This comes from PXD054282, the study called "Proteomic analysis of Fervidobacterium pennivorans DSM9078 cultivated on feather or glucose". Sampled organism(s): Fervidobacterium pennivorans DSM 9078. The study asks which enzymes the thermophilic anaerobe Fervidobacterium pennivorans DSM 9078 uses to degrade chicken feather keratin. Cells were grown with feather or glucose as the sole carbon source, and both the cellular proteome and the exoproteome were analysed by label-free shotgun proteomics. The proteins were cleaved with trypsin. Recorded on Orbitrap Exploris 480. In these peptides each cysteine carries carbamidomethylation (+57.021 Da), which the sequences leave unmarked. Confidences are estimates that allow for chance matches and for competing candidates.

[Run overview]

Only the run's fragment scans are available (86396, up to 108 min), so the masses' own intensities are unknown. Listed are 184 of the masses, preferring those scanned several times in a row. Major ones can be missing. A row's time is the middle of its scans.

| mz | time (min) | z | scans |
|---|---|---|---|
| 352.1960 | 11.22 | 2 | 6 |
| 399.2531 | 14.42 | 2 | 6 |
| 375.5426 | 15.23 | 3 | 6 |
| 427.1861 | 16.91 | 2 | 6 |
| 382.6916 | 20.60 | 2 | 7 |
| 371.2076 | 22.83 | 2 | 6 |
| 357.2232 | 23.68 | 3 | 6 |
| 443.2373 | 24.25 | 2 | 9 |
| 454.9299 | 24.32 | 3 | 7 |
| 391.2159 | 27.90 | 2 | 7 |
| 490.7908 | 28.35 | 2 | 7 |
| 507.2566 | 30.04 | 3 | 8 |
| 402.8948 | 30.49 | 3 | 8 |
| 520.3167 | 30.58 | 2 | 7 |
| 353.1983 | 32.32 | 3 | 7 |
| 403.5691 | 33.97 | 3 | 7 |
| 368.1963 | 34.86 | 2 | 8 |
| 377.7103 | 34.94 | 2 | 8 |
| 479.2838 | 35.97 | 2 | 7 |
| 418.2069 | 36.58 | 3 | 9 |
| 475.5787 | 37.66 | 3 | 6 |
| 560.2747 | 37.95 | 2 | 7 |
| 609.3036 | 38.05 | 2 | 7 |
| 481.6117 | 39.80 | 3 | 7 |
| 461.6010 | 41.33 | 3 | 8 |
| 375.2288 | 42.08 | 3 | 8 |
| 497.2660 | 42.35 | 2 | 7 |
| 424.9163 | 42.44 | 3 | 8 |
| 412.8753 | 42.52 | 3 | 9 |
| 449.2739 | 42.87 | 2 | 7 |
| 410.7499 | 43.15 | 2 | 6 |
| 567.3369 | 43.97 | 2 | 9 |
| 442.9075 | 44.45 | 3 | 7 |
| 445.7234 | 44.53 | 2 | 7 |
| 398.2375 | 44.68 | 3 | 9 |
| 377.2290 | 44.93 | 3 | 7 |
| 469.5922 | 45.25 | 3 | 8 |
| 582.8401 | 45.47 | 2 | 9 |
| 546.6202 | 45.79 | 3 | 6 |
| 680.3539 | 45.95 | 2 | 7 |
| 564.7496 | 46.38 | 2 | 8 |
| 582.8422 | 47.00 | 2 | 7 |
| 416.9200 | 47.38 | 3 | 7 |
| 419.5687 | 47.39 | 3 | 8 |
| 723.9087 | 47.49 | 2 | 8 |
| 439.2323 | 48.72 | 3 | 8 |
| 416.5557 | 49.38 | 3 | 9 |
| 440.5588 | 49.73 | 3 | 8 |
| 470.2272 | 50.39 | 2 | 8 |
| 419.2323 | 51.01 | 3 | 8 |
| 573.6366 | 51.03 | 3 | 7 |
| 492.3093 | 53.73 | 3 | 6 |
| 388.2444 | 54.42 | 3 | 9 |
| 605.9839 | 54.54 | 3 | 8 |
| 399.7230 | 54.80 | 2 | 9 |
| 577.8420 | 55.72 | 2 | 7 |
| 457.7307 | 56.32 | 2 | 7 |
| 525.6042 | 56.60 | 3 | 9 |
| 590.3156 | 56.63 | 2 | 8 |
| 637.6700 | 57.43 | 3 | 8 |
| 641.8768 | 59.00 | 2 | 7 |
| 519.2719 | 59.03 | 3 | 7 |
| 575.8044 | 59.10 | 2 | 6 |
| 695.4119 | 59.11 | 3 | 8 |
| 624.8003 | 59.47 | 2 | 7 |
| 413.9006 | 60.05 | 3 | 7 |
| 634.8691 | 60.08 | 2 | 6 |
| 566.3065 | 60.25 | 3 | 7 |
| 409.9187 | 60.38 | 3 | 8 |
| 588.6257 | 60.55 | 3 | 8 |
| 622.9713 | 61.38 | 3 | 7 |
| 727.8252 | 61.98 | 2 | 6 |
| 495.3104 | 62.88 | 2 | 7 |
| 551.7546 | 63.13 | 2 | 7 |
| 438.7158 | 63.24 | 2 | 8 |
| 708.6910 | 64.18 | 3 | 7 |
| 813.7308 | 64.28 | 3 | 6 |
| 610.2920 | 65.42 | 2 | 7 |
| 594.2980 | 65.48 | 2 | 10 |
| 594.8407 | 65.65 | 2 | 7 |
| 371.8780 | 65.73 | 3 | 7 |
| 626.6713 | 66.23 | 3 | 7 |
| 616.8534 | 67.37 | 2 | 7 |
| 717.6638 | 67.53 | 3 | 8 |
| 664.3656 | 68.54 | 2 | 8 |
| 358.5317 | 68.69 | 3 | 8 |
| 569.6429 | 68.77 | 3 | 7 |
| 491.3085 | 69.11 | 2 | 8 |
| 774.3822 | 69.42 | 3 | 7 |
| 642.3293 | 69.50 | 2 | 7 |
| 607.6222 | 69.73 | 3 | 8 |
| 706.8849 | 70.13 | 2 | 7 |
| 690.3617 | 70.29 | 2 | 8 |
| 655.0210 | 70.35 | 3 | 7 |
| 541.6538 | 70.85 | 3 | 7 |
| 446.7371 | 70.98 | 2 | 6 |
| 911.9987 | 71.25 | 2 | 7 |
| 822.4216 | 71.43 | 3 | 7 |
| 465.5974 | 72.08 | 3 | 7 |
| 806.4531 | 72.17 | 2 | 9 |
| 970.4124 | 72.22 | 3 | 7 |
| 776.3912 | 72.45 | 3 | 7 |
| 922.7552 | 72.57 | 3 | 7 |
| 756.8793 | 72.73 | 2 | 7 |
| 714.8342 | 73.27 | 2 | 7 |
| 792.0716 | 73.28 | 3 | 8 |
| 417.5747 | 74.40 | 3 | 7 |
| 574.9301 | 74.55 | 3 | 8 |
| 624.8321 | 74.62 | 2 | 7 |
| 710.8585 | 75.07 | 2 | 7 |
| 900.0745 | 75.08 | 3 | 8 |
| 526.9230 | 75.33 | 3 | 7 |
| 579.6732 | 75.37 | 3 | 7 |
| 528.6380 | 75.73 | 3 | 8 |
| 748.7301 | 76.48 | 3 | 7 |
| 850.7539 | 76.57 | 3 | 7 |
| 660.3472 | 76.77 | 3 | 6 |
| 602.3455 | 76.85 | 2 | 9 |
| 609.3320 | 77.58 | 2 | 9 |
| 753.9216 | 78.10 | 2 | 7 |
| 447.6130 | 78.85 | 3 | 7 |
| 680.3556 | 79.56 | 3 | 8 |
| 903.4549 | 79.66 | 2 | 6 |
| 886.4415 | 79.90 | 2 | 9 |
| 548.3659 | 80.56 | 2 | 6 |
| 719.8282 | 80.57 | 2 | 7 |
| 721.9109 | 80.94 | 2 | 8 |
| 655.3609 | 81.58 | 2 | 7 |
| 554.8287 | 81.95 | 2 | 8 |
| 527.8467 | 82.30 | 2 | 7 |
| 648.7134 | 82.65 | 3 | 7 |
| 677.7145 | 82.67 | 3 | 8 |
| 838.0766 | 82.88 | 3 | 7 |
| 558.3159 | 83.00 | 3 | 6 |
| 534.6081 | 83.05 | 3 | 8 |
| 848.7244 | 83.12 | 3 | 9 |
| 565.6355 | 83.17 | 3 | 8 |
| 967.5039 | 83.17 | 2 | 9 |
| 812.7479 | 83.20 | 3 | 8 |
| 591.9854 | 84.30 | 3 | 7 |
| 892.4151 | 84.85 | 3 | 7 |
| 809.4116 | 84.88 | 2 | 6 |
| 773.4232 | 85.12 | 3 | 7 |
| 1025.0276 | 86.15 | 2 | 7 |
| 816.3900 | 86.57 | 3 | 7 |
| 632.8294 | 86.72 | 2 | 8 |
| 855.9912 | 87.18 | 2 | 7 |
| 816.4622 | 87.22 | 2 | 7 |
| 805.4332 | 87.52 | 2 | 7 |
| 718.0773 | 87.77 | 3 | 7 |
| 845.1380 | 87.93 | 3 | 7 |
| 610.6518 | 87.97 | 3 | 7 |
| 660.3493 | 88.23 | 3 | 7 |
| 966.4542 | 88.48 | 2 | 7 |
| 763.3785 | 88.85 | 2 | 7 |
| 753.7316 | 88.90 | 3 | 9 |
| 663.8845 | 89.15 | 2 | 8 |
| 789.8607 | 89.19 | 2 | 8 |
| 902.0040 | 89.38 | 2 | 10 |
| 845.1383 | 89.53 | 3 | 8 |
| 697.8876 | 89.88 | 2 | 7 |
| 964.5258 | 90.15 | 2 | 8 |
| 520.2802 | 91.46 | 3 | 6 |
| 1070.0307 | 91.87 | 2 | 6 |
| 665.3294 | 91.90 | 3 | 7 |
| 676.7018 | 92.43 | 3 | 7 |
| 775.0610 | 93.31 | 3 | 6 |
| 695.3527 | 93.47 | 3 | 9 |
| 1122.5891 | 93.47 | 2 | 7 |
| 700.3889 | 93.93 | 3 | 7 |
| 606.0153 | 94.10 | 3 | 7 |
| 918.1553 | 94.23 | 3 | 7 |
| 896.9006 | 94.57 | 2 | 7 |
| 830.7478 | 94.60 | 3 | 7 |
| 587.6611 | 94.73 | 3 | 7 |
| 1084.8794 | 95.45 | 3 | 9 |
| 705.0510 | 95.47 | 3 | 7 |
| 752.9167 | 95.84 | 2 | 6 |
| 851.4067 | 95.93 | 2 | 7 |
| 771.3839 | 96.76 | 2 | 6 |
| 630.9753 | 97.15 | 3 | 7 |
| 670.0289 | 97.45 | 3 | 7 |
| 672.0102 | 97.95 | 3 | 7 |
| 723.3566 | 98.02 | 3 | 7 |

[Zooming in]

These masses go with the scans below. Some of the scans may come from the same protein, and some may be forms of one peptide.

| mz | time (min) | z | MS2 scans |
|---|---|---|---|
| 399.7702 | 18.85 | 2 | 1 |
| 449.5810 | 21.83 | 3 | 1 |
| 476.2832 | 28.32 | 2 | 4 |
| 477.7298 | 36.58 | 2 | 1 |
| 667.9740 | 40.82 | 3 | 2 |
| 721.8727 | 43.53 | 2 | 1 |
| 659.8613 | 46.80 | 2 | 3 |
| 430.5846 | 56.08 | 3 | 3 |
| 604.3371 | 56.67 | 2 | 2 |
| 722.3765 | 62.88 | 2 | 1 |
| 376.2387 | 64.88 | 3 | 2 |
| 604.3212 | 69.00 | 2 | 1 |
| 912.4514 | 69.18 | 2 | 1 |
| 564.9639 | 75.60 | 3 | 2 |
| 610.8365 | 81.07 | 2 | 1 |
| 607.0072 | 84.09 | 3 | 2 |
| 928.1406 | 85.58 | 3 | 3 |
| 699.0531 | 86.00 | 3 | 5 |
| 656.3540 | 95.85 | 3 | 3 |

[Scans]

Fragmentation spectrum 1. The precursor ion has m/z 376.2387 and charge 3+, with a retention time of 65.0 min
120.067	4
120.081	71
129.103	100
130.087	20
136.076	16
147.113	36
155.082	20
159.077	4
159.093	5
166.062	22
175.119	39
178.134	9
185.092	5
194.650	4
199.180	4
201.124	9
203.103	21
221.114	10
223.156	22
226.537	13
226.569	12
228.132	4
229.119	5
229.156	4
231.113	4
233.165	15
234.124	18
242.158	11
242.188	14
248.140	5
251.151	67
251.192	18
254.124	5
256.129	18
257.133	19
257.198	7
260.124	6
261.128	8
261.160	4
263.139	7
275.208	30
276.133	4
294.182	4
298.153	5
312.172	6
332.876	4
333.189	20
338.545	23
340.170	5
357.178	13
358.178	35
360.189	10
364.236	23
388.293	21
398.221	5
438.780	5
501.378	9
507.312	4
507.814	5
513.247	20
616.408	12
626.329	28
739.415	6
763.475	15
Peak identities: 147.113 (y1 +K) | 275.208 (y2 +K) | 388.293 (y3 +L) | 194.650 (y3++) | 501.378 (y4 +L) | 251.192 (y4++) | 616.408 (y5 +D) | 763.475 (y6 +F) | 438.780 (y7++ +L) | 507.312 (y8++ +H) | 338.545 (y8+++) | 251.151 (b2 +LH) | 364.236 (b3 +L) | 626.329 (b5 +FD) | 739.415 (b6 +L) | 129.103 (y1-H2O) | 130.087 (y1-NH3) | 257.198 (y2-H2O) | 223.156 (a2) | 398.221 (internal HLF) | 513.247 (internal HLFD) | 120.081 (F immonium) | 507.814 (y8++ iso1)
Ranked matches:
* LHLFDLLKK (very high)

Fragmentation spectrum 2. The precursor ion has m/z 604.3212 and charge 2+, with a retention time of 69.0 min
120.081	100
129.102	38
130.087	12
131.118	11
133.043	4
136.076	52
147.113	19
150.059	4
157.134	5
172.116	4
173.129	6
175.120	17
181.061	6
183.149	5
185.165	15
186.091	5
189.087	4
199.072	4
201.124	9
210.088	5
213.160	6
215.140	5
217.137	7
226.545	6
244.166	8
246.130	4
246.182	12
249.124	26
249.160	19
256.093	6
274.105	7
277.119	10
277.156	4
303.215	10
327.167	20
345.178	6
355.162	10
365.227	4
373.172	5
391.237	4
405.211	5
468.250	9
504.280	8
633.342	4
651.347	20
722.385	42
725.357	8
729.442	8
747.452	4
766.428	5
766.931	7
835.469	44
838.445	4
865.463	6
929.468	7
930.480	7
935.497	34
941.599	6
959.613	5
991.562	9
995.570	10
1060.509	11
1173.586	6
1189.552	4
Peak identities: 175.120 (y1 +R) | 405.211 (y3 +TE) | 504.280 (y4 +V) | 651.347 (y5 +F) | 722.385 (y6 +A) | 835.469 (y7 +I) | 991.562 (y9 +GV) | 274.105 (b3 +ESG) | 373.172 (b4 +V) | 633.342 (y5-H2O) | 199.072 (b2-H2O) | 256.093 (b3-H2O) | 355.162 (b4-H2O) | 468.250 (b5-H2O) | 189.087 (a2) | 345.178 (a4) | 120.081 (F immonium)
Ranked matches:
* ESGVIAFVTER (very high)

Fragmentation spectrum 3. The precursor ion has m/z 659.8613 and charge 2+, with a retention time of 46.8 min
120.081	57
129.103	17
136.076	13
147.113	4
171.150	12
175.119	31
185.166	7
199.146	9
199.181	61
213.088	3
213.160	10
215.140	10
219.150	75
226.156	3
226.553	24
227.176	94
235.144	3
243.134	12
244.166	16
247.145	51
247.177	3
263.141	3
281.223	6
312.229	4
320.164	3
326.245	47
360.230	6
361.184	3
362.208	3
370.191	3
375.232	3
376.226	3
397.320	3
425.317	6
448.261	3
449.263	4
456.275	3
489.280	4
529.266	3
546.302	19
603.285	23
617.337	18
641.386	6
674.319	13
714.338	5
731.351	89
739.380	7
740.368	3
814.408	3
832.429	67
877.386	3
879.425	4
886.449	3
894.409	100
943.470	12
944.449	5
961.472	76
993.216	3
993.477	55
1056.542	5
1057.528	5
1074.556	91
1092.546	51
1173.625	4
Peak identities: 175.119 (y1 +R) | 361.184 (y3 +AD) | 603.285 (y6 +GGQ) | 674.319 (y7 +A) | 731.351 (y8 +G) | 894.409 (y9 +Y) | 993.477 (y10 +V) | 1092.546 (y11 +V) | 227.176 (b2 +II) | 326.245 (b3 +V) | 425.317 (b4 +V) | 877.386 (y9-NH3) | 199.181 (a2) | 397.320 (a4) | 171.150 (internal VV-CO) | 185.166 (internal IV-CO) | 199.146 (internal VV) | 213.160 (internal IV) | 235.144 (internal VY-CO) | 263.141 (internal VY) | 312.229 (internal IVV) | 320.164 (internal VYG) | 362.208 (internal VVY) | 136.076 (Y immonium)
Ranked matches:
* IIVVYGAGGQADR (low)
* LIVVYGAGGQADR (low)
Likely also present: FVIETNAGNTVR [z=2] - 247.145 (b2) | 360.230 (b3) | 489.280 (y4) | 546.302 (y5) | 617.337 (y6) | 832.429 (y8) | 961.472 (y9) | 1074.556 (y10) | 1173.625 (y11)

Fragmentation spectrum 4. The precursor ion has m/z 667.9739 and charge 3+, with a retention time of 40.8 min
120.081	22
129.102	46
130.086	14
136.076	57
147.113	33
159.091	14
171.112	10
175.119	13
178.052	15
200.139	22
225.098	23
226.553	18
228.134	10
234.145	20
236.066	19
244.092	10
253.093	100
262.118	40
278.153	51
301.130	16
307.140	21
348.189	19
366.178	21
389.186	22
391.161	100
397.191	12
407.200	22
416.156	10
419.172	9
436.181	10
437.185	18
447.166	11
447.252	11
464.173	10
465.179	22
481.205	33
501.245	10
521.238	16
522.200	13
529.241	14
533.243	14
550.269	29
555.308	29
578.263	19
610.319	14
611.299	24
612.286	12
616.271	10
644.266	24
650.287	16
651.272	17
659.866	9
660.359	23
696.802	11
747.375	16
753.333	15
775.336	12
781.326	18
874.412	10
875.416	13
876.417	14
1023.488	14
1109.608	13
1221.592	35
Peak identities: 147.113 (y1 +K) | 234.145 (y2 +S) | 348.189 (y3 +N) | 447.252 (y4 +V) | 610.319 (y5 +Y) | 747.375 (y6 +H) | 876.417 (y7 +E) | 1023.488 (y8 +F) | 1221.592 (y10 +PT) | 611.299 (y10++) | 875.416 (y14++) | 253.093 (b2 +DH) | 366.178 (b3 +L) | 481.205 (b4 +D) | 644.266 (b5 +Y) | 781.326 (b6 +H) | 696.802 (b11++) | 129.102 (y1-H2O) | 130.086 (y1-NH3) | 225.098 (a2) | 616.271 (a5) | 753.333 (a6) | 301.130 (internal YH) | 416.156 (internal DYH) | 529.241 (internal HLDY) | 775.336 (internal PTFEHY) | 120.081 (F immonium) | 136.076 (Y immonium)
Ranked matches:
* DHLDYHPTFEHYVNSK (very high)

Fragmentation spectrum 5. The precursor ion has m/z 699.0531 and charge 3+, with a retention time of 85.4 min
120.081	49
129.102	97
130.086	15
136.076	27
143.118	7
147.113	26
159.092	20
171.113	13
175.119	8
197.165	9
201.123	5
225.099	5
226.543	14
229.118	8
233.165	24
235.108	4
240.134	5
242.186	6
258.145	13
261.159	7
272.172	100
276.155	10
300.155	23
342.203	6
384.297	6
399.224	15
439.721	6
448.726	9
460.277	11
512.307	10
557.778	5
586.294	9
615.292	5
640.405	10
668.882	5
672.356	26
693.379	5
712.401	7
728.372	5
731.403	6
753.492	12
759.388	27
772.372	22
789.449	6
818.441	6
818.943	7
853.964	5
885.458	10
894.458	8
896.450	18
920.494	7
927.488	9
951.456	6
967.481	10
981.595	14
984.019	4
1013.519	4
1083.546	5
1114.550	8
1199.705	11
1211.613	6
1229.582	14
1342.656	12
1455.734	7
Peak identities: 147.113 (y1 +K) | 276.155 (y2 +E) | 460.277 (y4 +AL) | 672.356 (y6 +PD) | 759.388 (y7 +S) | 896.450 (y8 +H) | 448.726 (y8++) | 967.481 (y9 +A) | 1114.550 (y10 +F) | 557.778 (y10++) | 1229.582 (y11 +D) | 615.292 (y11++) | 1342.656 (y12 +I) | 1455.734 (y13 +I) | 728.372 (y13++) | 927.488 (y17++) | 984.019 (y18++ +L) | 242.186 (b2 +KL) | 640.405 (b6) | 753.492 (b7 +I) | 981.595 (b9 +ID) | 1199.705 (b11 +FA) | 668.882 (b12++ +H) | 712.401 (b13++ +S) | 818.441 (b15++ +PD) | 853.964 (b16++ +A) | 129.102 (y1-H2O) | 130.086 (y1-NH3) | 258.145 (y2-H2O) | 439.721 (y8-H2O++) | 693.379 (p-NH3+++) | 143.118 (internal LG-CO) | 171.113 (internal LG) | 201.123 (internal EV-CO) | 225.099 (internal HS) | 229.118 (internal EV) | 300.155 (internal GIE) | 342.203 (internal IEV) | 399.224 (internal GIEV) | 120.081 (F immonium) | 818.943 (b15++ iso1)
Ranked matches:
* KLGIEVIIDFAHSPDALEK (very high)

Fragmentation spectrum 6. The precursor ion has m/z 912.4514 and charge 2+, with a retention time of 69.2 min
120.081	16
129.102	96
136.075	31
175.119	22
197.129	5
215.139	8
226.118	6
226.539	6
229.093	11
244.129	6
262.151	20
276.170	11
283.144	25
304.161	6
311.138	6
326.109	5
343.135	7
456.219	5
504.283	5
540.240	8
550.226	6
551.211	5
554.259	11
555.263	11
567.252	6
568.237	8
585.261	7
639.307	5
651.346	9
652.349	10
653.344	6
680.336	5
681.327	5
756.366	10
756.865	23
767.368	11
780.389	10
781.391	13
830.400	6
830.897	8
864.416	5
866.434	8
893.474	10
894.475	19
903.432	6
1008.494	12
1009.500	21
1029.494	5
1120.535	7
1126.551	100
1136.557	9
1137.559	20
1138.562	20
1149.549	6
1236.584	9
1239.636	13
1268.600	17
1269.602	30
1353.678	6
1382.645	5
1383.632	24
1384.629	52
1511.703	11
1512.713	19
Peak identities: 175.119 (y1 +R) | 262.151 (y2 +S) | 540.240 (y4 +YD) | 639.307 (y5 +V) | 767.368 (y6 +Q) | 866.434 (y7 +V) | 1029.494 (y8 +Y) | 1126.551 (y9 +P) | 1239.636 (y10 +L) | 1353.678 (y11 +N) | 585.261 (b5) | 555.263 (y9-NH3++) | 567.252 (b5-H2O) | 568.237 (b5-NH3) | 680.336 (b6-H2O) | 215.139 (a2) | 343.135 (internal NNN) | 456.219 (internal INNN) | 136.075 (Y immonium)
Ranked matches:
* EINNNLPYVQVYDSR (very high)

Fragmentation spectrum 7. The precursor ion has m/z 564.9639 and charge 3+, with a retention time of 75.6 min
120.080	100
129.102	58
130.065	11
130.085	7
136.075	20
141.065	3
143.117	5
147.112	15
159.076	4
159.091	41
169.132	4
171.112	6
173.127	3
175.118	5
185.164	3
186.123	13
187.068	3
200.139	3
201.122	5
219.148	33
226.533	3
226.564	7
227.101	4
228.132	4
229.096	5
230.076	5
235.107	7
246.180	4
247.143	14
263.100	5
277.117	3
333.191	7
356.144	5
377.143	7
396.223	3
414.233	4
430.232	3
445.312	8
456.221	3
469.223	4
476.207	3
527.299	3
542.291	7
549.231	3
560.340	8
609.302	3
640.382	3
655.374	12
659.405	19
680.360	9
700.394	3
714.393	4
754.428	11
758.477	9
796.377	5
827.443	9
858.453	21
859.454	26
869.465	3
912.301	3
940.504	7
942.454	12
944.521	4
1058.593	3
Peak identities: 147.112 (y1 +K) | 858.453 (y7) | 247.143 (b2 +FV) | 129.102 (y1-H2O) | 130.085 (y1-NH3) | 219.148 (a2) | 356.144 (internal PEE) | 377.143 (internal FDN) | 120.080 (F immonium)
Ranked matches:
* FVVFDNIPEELKDK (low)

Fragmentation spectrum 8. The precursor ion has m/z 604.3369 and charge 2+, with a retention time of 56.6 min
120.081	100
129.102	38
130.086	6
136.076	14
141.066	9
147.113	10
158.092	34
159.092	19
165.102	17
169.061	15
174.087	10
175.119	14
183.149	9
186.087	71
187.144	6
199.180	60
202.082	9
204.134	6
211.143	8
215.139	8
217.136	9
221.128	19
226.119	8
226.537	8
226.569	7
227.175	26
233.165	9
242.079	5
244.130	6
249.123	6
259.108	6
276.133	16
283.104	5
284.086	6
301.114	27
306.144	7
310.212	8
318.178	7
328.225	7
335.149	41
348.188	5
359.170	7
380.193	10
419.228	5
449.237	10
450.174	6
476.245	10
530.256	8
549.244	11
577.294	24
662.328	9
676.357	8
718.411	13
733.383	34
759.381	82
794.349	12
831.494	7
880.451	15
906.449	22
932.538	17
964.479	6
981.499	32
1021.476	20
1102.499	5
Peak identities: 147.113 (y1 +K) | 204.134 (y2 +G) | 318.178 (y3 +N) | 419.228 (y4 +T) | 476.245 (y5 +G) | 577.294 (y6 +T) | 676.357 (y7 +V) | 733.383 (y8 +G) | 880.451 (y9 +F) | 981.499 (y10 +T) | 227.175 (b2 +LI) | 328.225 (b3 +T) | 129.102 (y1-H2O) | 130.086 (y1-NH3) | 964.479 (y10-NH3) | 310.212 (b3-H2O) | 199.180 (a2) | 306.144 (internal TFG) | 120.081 (F immonium)
Ranked matches:
* LITFGVTGTNGK (very high)

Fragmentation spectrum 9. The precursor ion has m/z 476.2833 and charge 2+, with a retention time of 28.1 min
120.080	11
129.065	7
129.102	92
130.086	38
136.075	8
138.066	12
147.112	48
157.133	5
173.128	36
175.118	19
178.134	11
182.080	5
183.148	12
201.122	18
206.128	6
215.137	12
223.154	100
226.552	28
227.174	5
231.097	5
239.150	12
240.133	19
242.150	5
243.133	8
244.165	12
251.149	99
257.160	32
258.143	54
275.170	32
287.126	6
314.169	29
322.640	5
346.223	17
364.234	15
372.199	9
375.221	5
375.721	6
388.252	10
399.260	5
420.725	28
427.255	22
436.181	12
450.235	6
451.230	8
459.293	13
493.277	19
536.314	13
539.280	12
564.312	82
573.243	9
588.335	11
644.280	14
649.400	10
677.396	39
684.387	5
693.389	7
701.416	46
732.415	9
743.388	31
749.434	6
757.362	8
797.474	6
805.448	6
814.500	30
Peak identities: 147.112 (y1 +K) | 275.170 (y2 +Q) | 388.252 (y3 +I) | 459.293 (y4 +A) | 588.335 (y5 +E) | 701.416 (y6 +L) | 814.500 (y7 +L) | 251.149 (b2 +HL) | 364.234 (b3 +L) | 493.277 (b4 +E) | 564.312 (b5 +A) | 677.396 (b6 +I) | 805.448 (b7 +Q) | 129.102 (y1-H2O) | 130.086 (y1-NH3) | 257.160 (y2-H2O) | 258.143 (y2-NH3) | 684.387 (y6-NH3) | 797.474 (y7-NH3) | 346.223 (b3-H2O) | 223.154 (a2) | 536.314 (a5) | 649.400 (a6) | 227.174 (internal LL) | 242.150 (internal IQ) | 314.169 (internal LEA) | 427.255 (internal LLEA)
Ranked matches:
* HLLEAIQK (very high)
Likely also present: EIKDAILAHCEK [z=3] - 243.133 (b2) | 436.181 (y3) | 573.243 (y4) | 644.280 (y5) | 757.362 (y6)

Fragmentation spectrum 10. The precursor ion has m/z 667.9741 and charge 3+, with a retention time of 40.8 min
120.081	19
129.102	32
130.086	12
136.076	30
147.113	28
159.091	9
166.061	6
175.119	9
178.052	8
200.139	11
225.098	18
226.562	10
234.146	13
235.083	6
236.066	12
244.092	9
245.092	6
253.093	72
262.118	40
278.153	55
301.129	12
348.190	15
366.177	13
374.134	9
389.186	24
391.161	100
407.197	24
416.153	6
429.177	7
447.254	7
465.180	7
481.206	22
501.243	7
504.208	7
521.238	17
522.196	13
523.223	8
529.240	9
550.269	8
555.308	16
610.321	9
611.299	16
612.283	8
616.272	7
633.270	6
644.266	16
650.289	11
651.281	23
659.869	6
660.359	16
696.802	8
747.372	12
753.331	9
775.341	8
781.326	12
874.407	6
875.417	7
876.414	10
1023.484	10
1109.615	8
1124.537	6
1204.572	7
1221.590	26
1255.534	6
Same precursor as scan 4 and at about the same time. Shared peaks include that scan's y4, y5, y6, y7, y8, y10, y10++ and y14++.
Peak identities: 147.113 (y1 +K) | 234.146 (y2 +S) | 348.190 (y3 +N) | 447.254 (y4 +V) | 610.321 (y5 +Y) | 747.372 (y6 +H) | 876.414 (y7 +E) | 1023.484 (y8 +F) | 1124.537 (y9 +T) | 1221.590 (y10 +P) | 611.299 (y10++) | 875.417 (y14++) | 253.093 (b2 +DH) | 366.177 (b3 +L) | 481.206 (b4 +D) | 644.266 (b5 +Y) | 781.326 (b6 +H) | 391.161 (b6++) | 1255.534 (b10) | 696.802 (b11++ +H) | 129.102 (y1-H2O) | 130.086 (y1-NH3) | 1204.572 (y10-NH3) | 235.083 (b2-H2O) | 225.098 (a2) | 616.272 (a5) | 753.331 (a6) | 301.129 (internal YH) | 416.153 (internal DYH) | 529.240 (internal HLDY) | 775.341 (internal PTFEHY) | 120.081 (F immonium) | 136.076 (Y immonium)
Ranked matches:
* DHLDYHPTFEHYVNSK (very high)

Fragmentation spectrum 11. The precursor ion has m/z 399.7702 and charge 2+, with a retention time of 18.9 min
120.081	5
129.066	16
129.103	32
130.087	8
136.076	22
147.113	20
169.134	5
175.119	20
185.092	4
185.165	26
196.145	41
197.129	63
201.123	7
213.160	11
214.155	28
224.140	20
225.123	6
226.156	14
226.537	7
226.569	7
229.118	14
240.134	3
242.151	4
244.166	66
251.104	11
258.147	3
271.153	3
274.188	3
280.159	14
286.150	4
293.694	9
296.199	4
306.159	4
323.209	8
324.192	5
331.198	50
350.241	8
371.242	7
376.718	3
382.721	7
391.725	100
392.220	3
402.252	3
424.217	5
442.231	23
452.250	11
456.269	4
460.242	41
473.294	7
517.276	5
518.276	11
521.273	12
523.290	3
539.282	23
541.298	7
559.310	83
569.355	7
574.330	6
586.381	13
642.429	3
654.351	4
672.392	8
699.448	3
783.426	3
Peak identities: 175.119 (y1 +R) | 473.294 (y4 +AAR) | 586.381 (y5 +L) | 293.694 (y5++) | 350.241 (y6++ +I) | 213.160 (b2 +VI) | 456.269 (y4-NH3) | 569.355 (y5-NH3) | 185.165 (a2)
Ranked matches:
* VILAARR (high)
Likely also present: QIVESPK [z=2] - 147.113 (y1) | 242.151 (b2) | 244.166 (y2) | 331.198 (y3) | 460.242 (y4) | 559.310 (y5) | 654.351 (b6) | 672.392 (y6)

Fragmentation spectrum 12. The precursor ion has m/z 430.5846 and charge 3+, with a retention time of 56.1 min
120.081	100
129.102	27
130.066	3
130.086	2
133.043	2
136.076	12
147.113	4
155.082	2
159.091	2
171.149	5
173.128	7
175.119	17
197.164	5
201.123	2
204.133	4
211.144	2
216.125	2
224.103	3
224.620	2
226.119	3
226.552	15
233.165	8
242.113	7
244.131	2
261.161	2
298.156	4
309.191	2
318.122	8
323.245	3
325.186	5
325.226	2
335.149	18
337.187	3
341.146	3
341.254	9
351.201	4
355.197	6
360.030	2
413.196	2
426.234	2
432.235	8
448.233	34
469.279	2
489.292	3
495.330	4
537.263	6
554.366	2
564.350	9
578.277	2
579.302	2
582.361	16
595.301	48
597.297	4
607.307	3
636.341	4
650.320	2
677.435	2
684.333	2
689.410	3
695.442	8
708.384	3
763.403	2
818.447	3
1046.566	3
Peak identities: 175.119 (y1 +R) | 335.149 (y2 +C) | 448.233 (y3 +I) | 224.620 (y3++) | 595.301 (y4 +F) | 298.156 (y4++) | 708.384 (y5 +L) | 341.254 (b3 +KVI) | 495.330 (b5 +PG) | 582.361 (b6 +S) | 695.442 (b7 +L) | 318.122 (y2-NH3) | 578.277 (y4-NH3) | 211.144 (b2-NH3) | 323.245 (b3-H2O) | 564.350 (b6-H2O) | 677.435 (b7-H2O) | 554.366 (a6) | 155.082 (internal PG) | 173.128 (internal SL-CO) | 201.123 (internal SL) | 224.103 (internal PGS-H2O) | 233.165 (internal LF-CO) | 242.113 (internal PGS) | 261.161 (internal LF) | 355.197 (internal IPGS) | 120.081 (F immonium) | 133.043 (C(cam) immonium)
Ranked matches:
* KVIPGSLFICR (very high)
Likely also present: KDLSYFGEFGK [z=3] - 147.113 (y1) | 204.133 (y2) | 244.131 (b2) | 351.201 (y3) | 537.263 (y5) | 607.307 (b5) | 684.333 (y6)

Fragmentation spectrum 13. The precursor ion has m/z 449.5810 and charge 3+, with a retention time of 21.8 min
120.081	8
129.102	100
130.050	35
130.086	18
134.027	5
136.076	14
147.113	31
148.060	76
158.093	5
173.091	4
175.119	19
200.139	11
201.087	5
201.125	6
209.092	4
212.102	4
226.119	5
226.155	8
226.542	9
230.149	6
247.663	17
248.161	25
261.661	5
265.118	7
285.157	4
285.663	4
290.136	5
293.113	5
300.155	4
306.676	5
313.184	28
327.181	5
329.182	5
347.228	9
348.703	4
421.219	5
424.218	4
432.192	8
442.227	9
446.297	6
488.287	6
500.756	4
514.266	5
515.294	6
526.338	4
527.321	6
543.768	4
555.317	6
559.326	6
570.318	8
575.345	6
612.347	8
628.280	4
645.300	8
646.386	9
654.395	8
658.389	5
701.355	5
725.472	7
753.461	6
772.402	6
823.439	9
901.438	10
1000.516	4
Peak identities: 147.113 (y1 +K) | 248.161 (y2 +T) | 347.228 (y3 +V) | 446.297 (y4 +V) | 575.345 (y5 +E) | 646.386 (y6 +A) | 570.318 (b5) | 285.663 (b5++) | 701.355 (b6 +M) | 772.402 (b7 +A) | 901.438 (b8 +E) | 1000.516 (b9 +V) | 500.756 (b9++) | 129.102 (y1-H2O) | 130.086 (y1-NH3) | 230.149 (y2-H2O) | 300.155 (internal AEV)
Ranked matches:
* GKRPMMAEVVTK (very high)
Likely also present: KLGNIPNPPKDR [z=3] - 175.119 (y1) | 515.294 (y4) | 526.338 (b5) | 612.347 (y5) | 823.439 (y7)

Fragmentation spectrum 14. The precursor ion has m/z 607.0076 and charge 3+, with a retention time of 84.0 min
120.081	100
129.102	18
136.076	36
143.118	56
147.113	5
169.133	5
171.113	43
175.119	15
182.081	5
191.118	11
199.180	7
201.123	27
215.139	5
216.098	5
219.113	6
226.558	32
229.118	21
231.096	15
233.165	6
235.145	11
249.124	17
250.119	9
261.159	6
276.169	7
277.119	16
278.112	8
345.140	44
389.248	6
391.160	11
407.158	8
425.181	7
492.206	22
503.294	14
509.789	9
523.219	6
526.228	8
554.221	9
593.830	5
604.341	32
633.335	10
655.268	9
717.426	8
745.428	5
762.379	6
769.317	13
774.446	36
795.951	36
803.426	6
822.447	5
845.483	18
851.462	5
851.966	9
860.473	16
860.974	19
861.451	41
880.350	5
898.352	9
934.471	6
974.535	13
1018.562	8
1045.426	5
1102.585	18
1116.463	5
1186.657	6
Peak identities: 175.119 (y1 +R) | 276.169 (y2 +T) | 389.248 (y3 +I) | 503.294 (y4 +N) | 604.341 (y5 +T) | 717.426 (y6 +L) | 774.446 (y7 +G) | 845.483 (y8 +A) | 745.428 (y13++) | 795.951 (y14++ +T) | 860.473 (y15++ +E) | 229.118 (b2 +VE) | 861.451 (b7) | 974.535 (b8 +I) | 1102.585 (b10 +AG) | 851.462 (y15-H2O++) | 851.966 (y15-NH3++) | 201.123 (a2) | 143.118 (internal GL-CO) | 171.113 (internal GL) | 215.139 (internal TI) | 216.098 (internal TN) | 231.096 (internal ET) | 120.081 (F immonium) | 860.974 (y15++ iso1)
Ranked matches:
* VETIRFDIAGLTNITR (very high)

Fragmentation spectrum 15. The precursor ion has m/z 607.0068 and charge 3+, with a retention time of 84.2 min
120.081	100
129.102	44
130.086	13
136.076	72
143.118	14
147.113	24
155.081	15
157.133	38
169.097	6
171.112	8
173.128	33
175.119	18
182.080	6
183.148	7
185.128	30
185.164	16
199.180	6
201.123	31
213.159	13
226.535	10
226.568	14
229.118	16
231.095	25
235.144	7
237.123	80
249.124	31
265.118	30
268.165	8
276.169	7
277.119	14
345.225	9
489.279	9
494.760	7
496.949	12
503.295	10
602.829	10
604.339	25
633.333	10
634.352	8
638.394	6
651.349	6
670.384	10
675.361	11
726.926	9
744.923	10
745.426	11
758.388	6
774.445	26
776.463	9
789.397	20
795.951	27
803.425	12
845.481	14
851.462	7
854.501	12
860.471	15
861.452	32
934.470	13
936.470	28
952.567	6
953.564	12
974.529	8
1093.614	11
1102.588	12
The same precursor as scan 14 and at about the same time. Shared peaks include scan 14's y2, y4, y5, y7, y8, y13++, y14++ and y15++.
Peak identities: 175.119 (y1 +R) | 276.169 (y2 +T) | 503.295 (y4 +NI) | 604.339 (y5 +T) | 774.445 (y7 +GL) | 845.481 (y8 +A) | 745.426 (y13++) | 795.951 (y14++ +T) | 860.471 (y15++ +E) | 229.118 (b2 +VE) | 861.452 (b7) | 974.529 (b8 +I) | 1102.588 (b10 +AG) | 851.462 (y15-H2O++) | 201.123 (a2) | 120.081 (F immonium)
Ranked matches:
* VETIRFDIAGLTNITR (very high)

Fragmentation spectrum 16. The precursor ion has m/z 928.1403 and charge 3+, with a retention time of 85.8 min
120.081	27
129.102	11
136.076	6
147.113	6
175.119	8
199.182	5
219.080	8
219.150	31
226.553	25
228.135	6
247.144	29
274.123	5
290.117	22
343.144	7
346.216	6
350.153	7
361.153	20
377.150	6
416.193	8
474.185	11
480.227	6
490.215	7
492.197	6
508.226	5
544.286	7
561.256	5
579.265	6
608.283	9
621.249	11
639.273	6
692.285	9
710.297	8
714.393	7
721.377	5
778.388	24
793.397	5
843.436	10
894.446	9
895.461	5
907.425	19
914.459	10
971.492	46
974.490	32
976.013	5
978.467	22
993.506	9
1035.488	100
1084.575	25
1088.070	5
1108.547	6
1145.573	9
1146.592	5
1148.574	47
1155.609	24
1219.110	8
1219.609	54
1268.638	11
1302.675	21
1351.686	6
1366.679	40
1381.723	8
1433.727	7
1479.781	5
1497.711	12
Peak identities: 175.119 (y1 +R) | 793.397 (y7) | 894.446 (y8 +T) | 993.506 (y9 +V) | 1108.547 (y10 +D) | 1351.686 (y12 +DK) | 1479.781 (y13 +K) | 974.490 (y17++) | 1088.070 (y19++ +NI) | 1145.573 (y20++ +D) | 1219.110 (y21++ +F) | 1268.638 (y22++ +V) | 247.144 (b2 +FV) | 346.216 (b3 +V) | 895.461 (b15++) | 1219.609 (y11-NH3) | 914.459 (b8-H2O) | 219.150 (a2) | 120.081 (F immonium)
Ranked matches:
* FVVFDNIPEELKDKDVTGVFNNSR (very high)

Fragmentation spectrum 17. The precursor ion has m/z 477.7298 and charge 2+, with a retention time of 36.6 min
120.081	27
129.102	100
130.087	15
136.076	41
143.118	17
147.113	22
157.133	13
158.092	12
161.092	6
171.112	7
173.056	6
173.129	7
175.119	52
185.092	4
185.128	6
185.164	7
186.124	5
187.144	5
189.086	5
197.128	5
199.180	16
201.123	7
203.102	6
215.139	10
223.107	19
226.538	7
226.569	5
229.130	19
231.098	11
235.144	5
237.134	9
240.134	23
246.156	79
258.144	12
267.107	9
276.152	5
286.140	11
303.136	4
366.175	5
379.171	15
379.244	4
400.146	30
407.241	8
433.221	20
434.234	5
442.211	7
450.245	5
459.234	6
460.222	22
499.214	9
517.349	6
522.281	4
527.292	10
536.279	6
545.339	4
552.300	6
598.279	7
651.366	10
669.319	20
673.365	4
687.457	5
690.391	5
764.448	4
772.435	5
Peak identities: 400.146 (y3 +HED) | 499.214 (y4 +V) | 598.279 (y5 +V) | 669.319 (y6 +A) | 173.056 (b2 +DG) | 286.140 (b3 +I) | 258.144 (a3)
Ranked matches:
* DGIAVVHED (moderate)

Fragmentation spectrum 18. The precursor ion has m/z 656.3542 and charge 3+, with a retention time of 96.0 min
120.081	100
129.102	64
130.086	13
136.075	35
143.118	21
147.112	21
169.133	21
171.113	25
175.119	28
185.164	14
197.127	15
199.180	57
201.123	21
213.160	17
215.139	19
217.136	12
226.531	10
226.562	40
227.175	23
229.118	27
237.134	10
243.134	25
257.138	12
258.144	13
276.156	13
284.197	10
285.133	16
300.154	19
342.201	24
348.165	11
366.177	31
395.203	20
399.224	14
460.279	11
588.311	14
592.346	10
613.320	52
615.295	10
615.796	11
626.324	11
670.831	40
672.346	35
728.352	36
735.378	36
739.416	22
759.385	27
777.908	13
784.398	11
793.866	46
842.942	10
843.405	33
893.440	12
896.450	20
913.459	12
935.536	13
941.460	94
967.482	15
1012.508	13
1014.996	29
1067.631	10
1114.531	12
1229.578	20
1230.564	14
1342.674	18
Compared with scan 5, this peptide measures about 128.10 Da lighter. The peaks in common include scan 5's y6, y7, y8, y9, y10, y11, y11++ and y12.
Peak identities: 147.112 (y1 +K) | 276.156 (y2 +E) | 460.279 (y4 +AL) | 672.346 (y6 +PD) | 759.385 (y7 +S) | 896.450 (y8 +H) | 967.482 (y9 +A) | 1114.531 (y10 +F) | 1229.578 (y11 +D) | 615.295 (y11++) | 1342.674 (y12 +I) | 777.908 (y14++ +VI) | 171.113 (b2 +LG) | 284.197 (b3 +I) | 129.102 (y1-H2O) | 130.086 (y1-NH3) | 258.144 (y2-H2O) | 143.118 (a2) | 300.154 (internal GIE) | 342.201 (internal IEV) | 399.224 (internal GIEV) | 120.081 (F immonium) | 615.796 (y11++ iso1)
Ranked matches:
* LGIEVIIDFAHSPDALEK (very high)

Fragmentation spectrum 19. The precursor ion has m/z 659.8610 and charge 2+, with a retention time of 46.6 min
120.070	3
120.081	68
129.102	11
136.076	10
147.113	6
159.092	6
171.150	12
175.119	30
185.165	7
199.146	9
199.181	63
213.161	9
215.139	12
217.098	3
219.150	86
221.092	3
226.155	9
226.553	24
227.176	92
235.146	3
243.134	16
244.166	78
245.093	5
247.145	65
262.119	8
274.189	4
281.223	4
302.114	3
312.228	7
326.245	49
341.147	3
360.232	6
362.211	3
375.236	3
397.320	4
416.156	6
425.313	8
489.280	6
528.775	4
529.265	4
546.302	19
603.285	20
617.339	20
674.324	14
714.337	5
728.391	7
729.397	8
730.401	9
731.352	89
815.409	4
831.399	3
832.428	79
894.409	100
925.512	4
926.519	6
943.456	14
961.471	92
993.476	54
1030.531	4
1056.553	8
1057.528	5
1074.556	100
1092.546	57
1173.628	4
Peak identities: 175.119 (y1 +R) | 603.285 (y6) | 674.324 (y7 +A) | 731.352 (y8 +G) | 894.409 (y9 +Y) | 993.476 (y10 +V) | 1092.546 (y11 +V) | 227.176 (b2 +II) | 326.245 (b3 +V) | 425.313 (b4 +V) | 199.181 (a2) | 397.320 (a4) | 312.228 (internal IVV) | 362.211 (internal VVY) | 136.076 (Y immonium)
Ranked matches:
* IIVVYGAGGQADR (low)
* LIVVYGAGGQADR (low)
Likely also present: FVIETNAGNTVR [z=2] - 247.145 (b2) | 274.189 (y2) | 375.236 (y3) | 489.280 (y4) | 546.302 (y5) | 617.339 (y6) | 832.428 (b8) | 961.471 (y9) | 1074.556 (y10) | 1173.628 (y11)

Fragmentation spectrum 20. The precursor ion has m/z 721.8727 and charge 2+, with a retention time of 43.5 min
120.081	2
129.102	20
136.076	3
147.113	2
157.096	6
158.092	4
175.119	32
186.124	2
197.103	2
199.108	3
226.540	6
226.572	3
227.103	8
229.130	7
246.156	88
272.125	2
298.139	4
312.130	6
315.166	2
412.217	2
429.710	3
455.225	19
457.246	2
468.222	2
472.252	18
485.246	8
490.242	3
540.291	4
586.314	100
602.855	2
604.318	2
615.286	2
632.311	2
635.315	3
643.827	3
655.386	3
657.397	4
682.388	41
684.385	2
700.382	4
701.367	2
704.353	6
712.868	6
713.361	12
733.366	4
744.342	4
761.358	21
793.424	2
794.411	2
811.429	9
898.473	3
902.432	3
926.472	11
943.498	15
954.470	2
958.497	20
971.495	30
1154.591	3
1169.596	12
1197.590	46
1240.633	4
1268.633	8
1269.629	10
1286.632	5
Peak identities: 175.119 (y1 +R) | 246.156 (y2 +A) | 472.252 (y4 +PE) | 682.388 (y6 +PI) | 811.429 (y7 +E) | 958.497 (y8 +F) | 586.314 (y10++ +GR) | 643.827 (y11++ +D) | 157.096 (b2 +GV) | 272.125 (b3 +D) | 485.246 (b5 +GR) | 632.311 (b6 +F) | 761.358 (b7 +E) | 429.710 (b8++ +P) | 971.495 (b9 +I) | 1197.590 (b11 +PE) | 1268.633 (b12 +A) | 158.092 (y1-NH3) | 229.130 (y2-NH3) | 455.225 (y4-NH3) | 793.424 (y7-H2O) | 794.411 (y7-NH3) | 1154.591 (y10-NH3) | 1269.629 (y11-NH3) | 635.315 (y11-NH3++) | 468.222 (b5-NH3) | 615.286 (b6-NH3) | 954.470 (b9-NH3) | 129.102 (a2) | 604.318 (a6) | 733.366 (a7) | 943.498 (a9) | 1169.596 (a11) | 1240.633 (a12) | 712.868 (p-H2O++) | 713.361 (p-NH3++) | 199.108 (internal EP-CO) | 227.103 (internal EP) | 298.139 (internal PEA) | 490.242 (internal GRFE) | 120.081 (F immonium)
Ranked matches:
* GVDGRFEPIPEAR (very high)

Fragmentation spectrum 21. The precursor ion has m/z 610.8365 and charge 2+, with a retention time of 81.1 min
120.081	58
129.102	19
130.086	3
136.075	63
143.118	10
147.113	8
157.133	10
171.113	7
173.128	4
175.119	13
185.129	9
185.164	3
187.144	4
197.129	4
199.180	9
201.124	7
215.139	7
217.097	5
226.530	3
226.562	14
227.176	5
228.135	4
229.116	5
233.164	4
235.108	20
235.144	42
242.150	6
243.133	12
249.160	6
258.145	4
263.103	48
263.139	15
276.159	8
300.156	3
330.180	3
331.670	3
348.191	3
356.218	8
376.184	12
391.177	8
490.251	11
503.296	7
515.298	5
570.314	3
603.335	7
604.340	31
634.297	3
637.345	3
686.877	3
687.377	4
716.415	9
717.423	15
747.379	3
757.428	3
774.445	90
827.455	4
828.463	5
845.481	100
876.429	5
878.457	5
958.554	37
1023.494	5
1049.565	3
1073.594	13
Against scan 15, this peptide measures about 598.34 Da lighter. The peaks in common include scan 15's y1, y4, y5, y7 and y8. Moved by the same mass: scan 15's b8 to 376.184 (b3 here).
Peak identities: 175.119 (y1 +R) | 503.296 (y4 +NIT) | 604.340 (y5 +T) | 717.423 (y6 +L) | 774.445 (y7 +G) | 845.481 (y8 +A) | 1073.594 (y10 +DI) | 263.103 (b2 +FD) | 376.184 (b3 +I) | 828.463 (y8-NH3) | 235.108 (a2) | 348.191 (a3) | 143.118 (internal GL-CO) | 157.133 (internal IA-CO) | 171.113 (internal GL) | 185.129 (internal IA) | 187.144 (internal LT-CO) | 197.129 (internal LT-H2O) | 201.124 (internal DI-CO) | 215.139 (internal LT) | 228.135 (internal NI) | 229.116 (internal DI) | 242.150 (internal IAG) | 300.156 (internal DIA) | 120.081 (F immonium)
Ranked matches:
* FDIAGLTNITR (very high)

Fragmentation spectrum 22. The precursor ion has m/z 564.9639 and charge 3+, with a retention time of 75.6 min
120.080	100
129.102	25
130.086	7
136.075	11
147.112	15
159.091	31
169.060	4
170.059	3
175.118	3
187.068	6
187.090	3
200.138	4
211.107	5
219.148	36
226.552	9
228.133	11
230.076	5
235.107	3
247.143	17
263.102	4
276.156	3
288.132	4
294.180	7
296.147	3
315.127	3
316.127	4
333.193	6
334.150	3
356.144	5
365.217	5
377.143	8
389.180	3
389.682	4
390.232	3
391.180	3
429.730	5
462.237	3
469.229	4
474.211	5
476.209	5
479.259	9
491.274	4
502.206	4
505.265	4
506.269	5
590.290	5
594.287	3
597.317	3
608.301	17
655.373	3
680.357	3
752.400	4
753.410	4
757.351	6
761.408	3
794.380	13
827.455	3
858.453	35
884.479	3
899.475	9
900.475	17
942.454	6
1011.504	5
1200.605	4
Peak identities: 147.112 (y1 +K) | 390.232 (y3 +KD) | 761.408 (y6 +EEL) | 858.453 (y7 +P) | 429.730 (y7++) | 1200.605 (y10 +DNI) | 247.143 (b2 +FV) | 608.301 (b5 +VFD) | 129.102 (y1-H2O) | 130.086 (y1-NH3) | 590.290 (b5-H2O) | 219.148 (a2) | 200.138 (internal NI-CO) | 228.133 (internal NI) | 230.076 (internal DN) | 235.107 (internal FD-CO) | 263.102 (internal FD) | 356.144 (internal PEE) | 377.143 (internal FDN) | 469.229 (internal IPEE) | 476.209 (internal VFDN) | 597.317 (internal PEELK) | 120.080 (F immonium)
Ranked matches:
* FVVFDNIPEELKDK (very high)

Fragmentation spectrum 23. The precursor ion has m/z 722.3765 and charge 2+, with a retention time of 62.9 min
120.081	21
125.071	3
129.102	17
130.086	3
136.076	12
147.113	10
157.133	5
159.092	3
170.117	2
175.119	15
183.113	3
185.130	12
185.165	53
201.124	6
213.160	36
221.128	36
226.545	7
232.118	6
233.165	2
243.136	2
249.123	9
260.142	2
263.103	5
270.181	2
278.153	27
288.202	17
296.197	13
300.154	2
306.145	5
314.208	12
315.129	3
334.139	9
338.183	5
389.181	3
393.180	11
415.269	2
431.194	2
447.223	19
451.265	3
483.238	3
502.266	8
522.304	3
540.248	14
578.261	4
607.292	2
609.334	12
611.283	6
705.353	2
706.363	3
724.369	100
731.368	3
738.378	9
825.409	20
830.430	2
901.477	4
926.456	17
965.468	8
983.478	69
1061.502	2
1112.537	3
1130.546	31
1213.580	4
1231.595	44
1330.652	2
Peak identities: 175.119 (y1 +R) | 338.183 (y2 +Y) | 451.265 (y3 +I) | 522.304 (y4 +A) | 609.334 (y5 +S) | 738.378 (y6 +E) | 825.409 (y7 +S) | 926.456 (y8 +T) | 983.478 (y9 +G) | 1130.546 (y10 +F) | 1231.595 (y11 +T) | 1330.652 (y12 +V) | 213.160 (b2 +LV) | 314.208 (b3 +T) | 965.468 (y9-H2O) | 483.238 (y9-H2O++) | 1112.537 (y10-H2O) | 1213.580 (y11-H2O) | 607.292 (y11-H2O++) | 296.197 (b3-H2O) | 185.165 (a2) | 157.133 (internal AI-CO) | 183.113 (internal VT-H2O) | 185.130 (internal AI) | 201.124 (internal VT) | 221.128 (internal TF-CO) | 249.123 (internal TF) | 306.145 (internal TFG) | 393.180 (internal FGTS) | 120.081 (F immonium) | 136.076 (Y immonium)
Ranked matches:
* LVTFGTSESAIYR (very high)

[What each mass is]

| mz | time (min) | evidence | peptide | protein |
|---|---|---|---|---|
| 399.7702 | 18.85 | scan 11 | VILAARR | murE |
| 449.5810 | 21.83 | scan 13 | GKRPMMAEVVTK | murE |
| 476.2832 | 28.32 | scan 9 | HLLEAIQK | murE |
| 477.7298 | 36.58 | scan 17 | DGIAVVHED (uncertain) | murE, if the peptide is right |
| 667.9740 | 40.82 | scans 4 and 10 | DHLDYHPTFEHYVNSK | murE |
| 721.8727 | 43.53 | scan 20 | GVDGRFEPIPEAR | murE |
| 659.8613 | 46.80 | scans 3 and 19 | IIVVYGAGGQADR (I or L uncertain) | murE |
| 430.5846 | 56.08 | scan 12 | KVIPGSLFICR | murE |
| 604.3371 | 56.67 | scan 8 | LITFGVTGTNGK | murE |
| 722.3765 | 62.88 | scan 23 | LVTFGTSESAIYR | murE |
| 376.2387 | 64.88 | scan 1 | LHLFDLLKK | murE |
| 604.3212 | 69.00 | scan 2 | ESGVIAFVTER | murE |
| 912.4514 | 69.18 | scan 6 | EINNNLPYVQVYDSR | murE |
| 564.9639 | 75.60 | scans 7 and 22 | FVVFDNIPEELKDK | murE |
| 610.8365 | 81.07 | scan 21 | FDIAGLTNITR | murE |
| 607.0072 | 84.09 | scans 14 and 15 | VETIRFDIAGLTNITR | murE |
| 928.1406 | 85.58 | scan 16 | FVVFDNIPEELKDKDVTGVFNNSR | murE |
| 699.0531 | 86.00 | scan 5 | KLGIEVIIDFAHSPDALEK | murE |
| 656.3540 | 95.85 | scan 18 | LGIEVIIDFAHSPDALEK | murE |

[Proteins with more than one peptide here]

- Scans 1, 2, 3, 4, 5, 6, 8, 9, 10, 11, 12, 13, 14, 15, 16, 18, 19, 20, 21, 22 and 23: 18 peptides of UDP-N-acetylmuramyl-tripeptide synthetase (murE, H9UAV4). These scans cover residues 5-47, 64-89, 107-118, 192-232, 254-266, 329-367 and 373-397 of its 499 residues. Scans 7 and 17 may belong here too.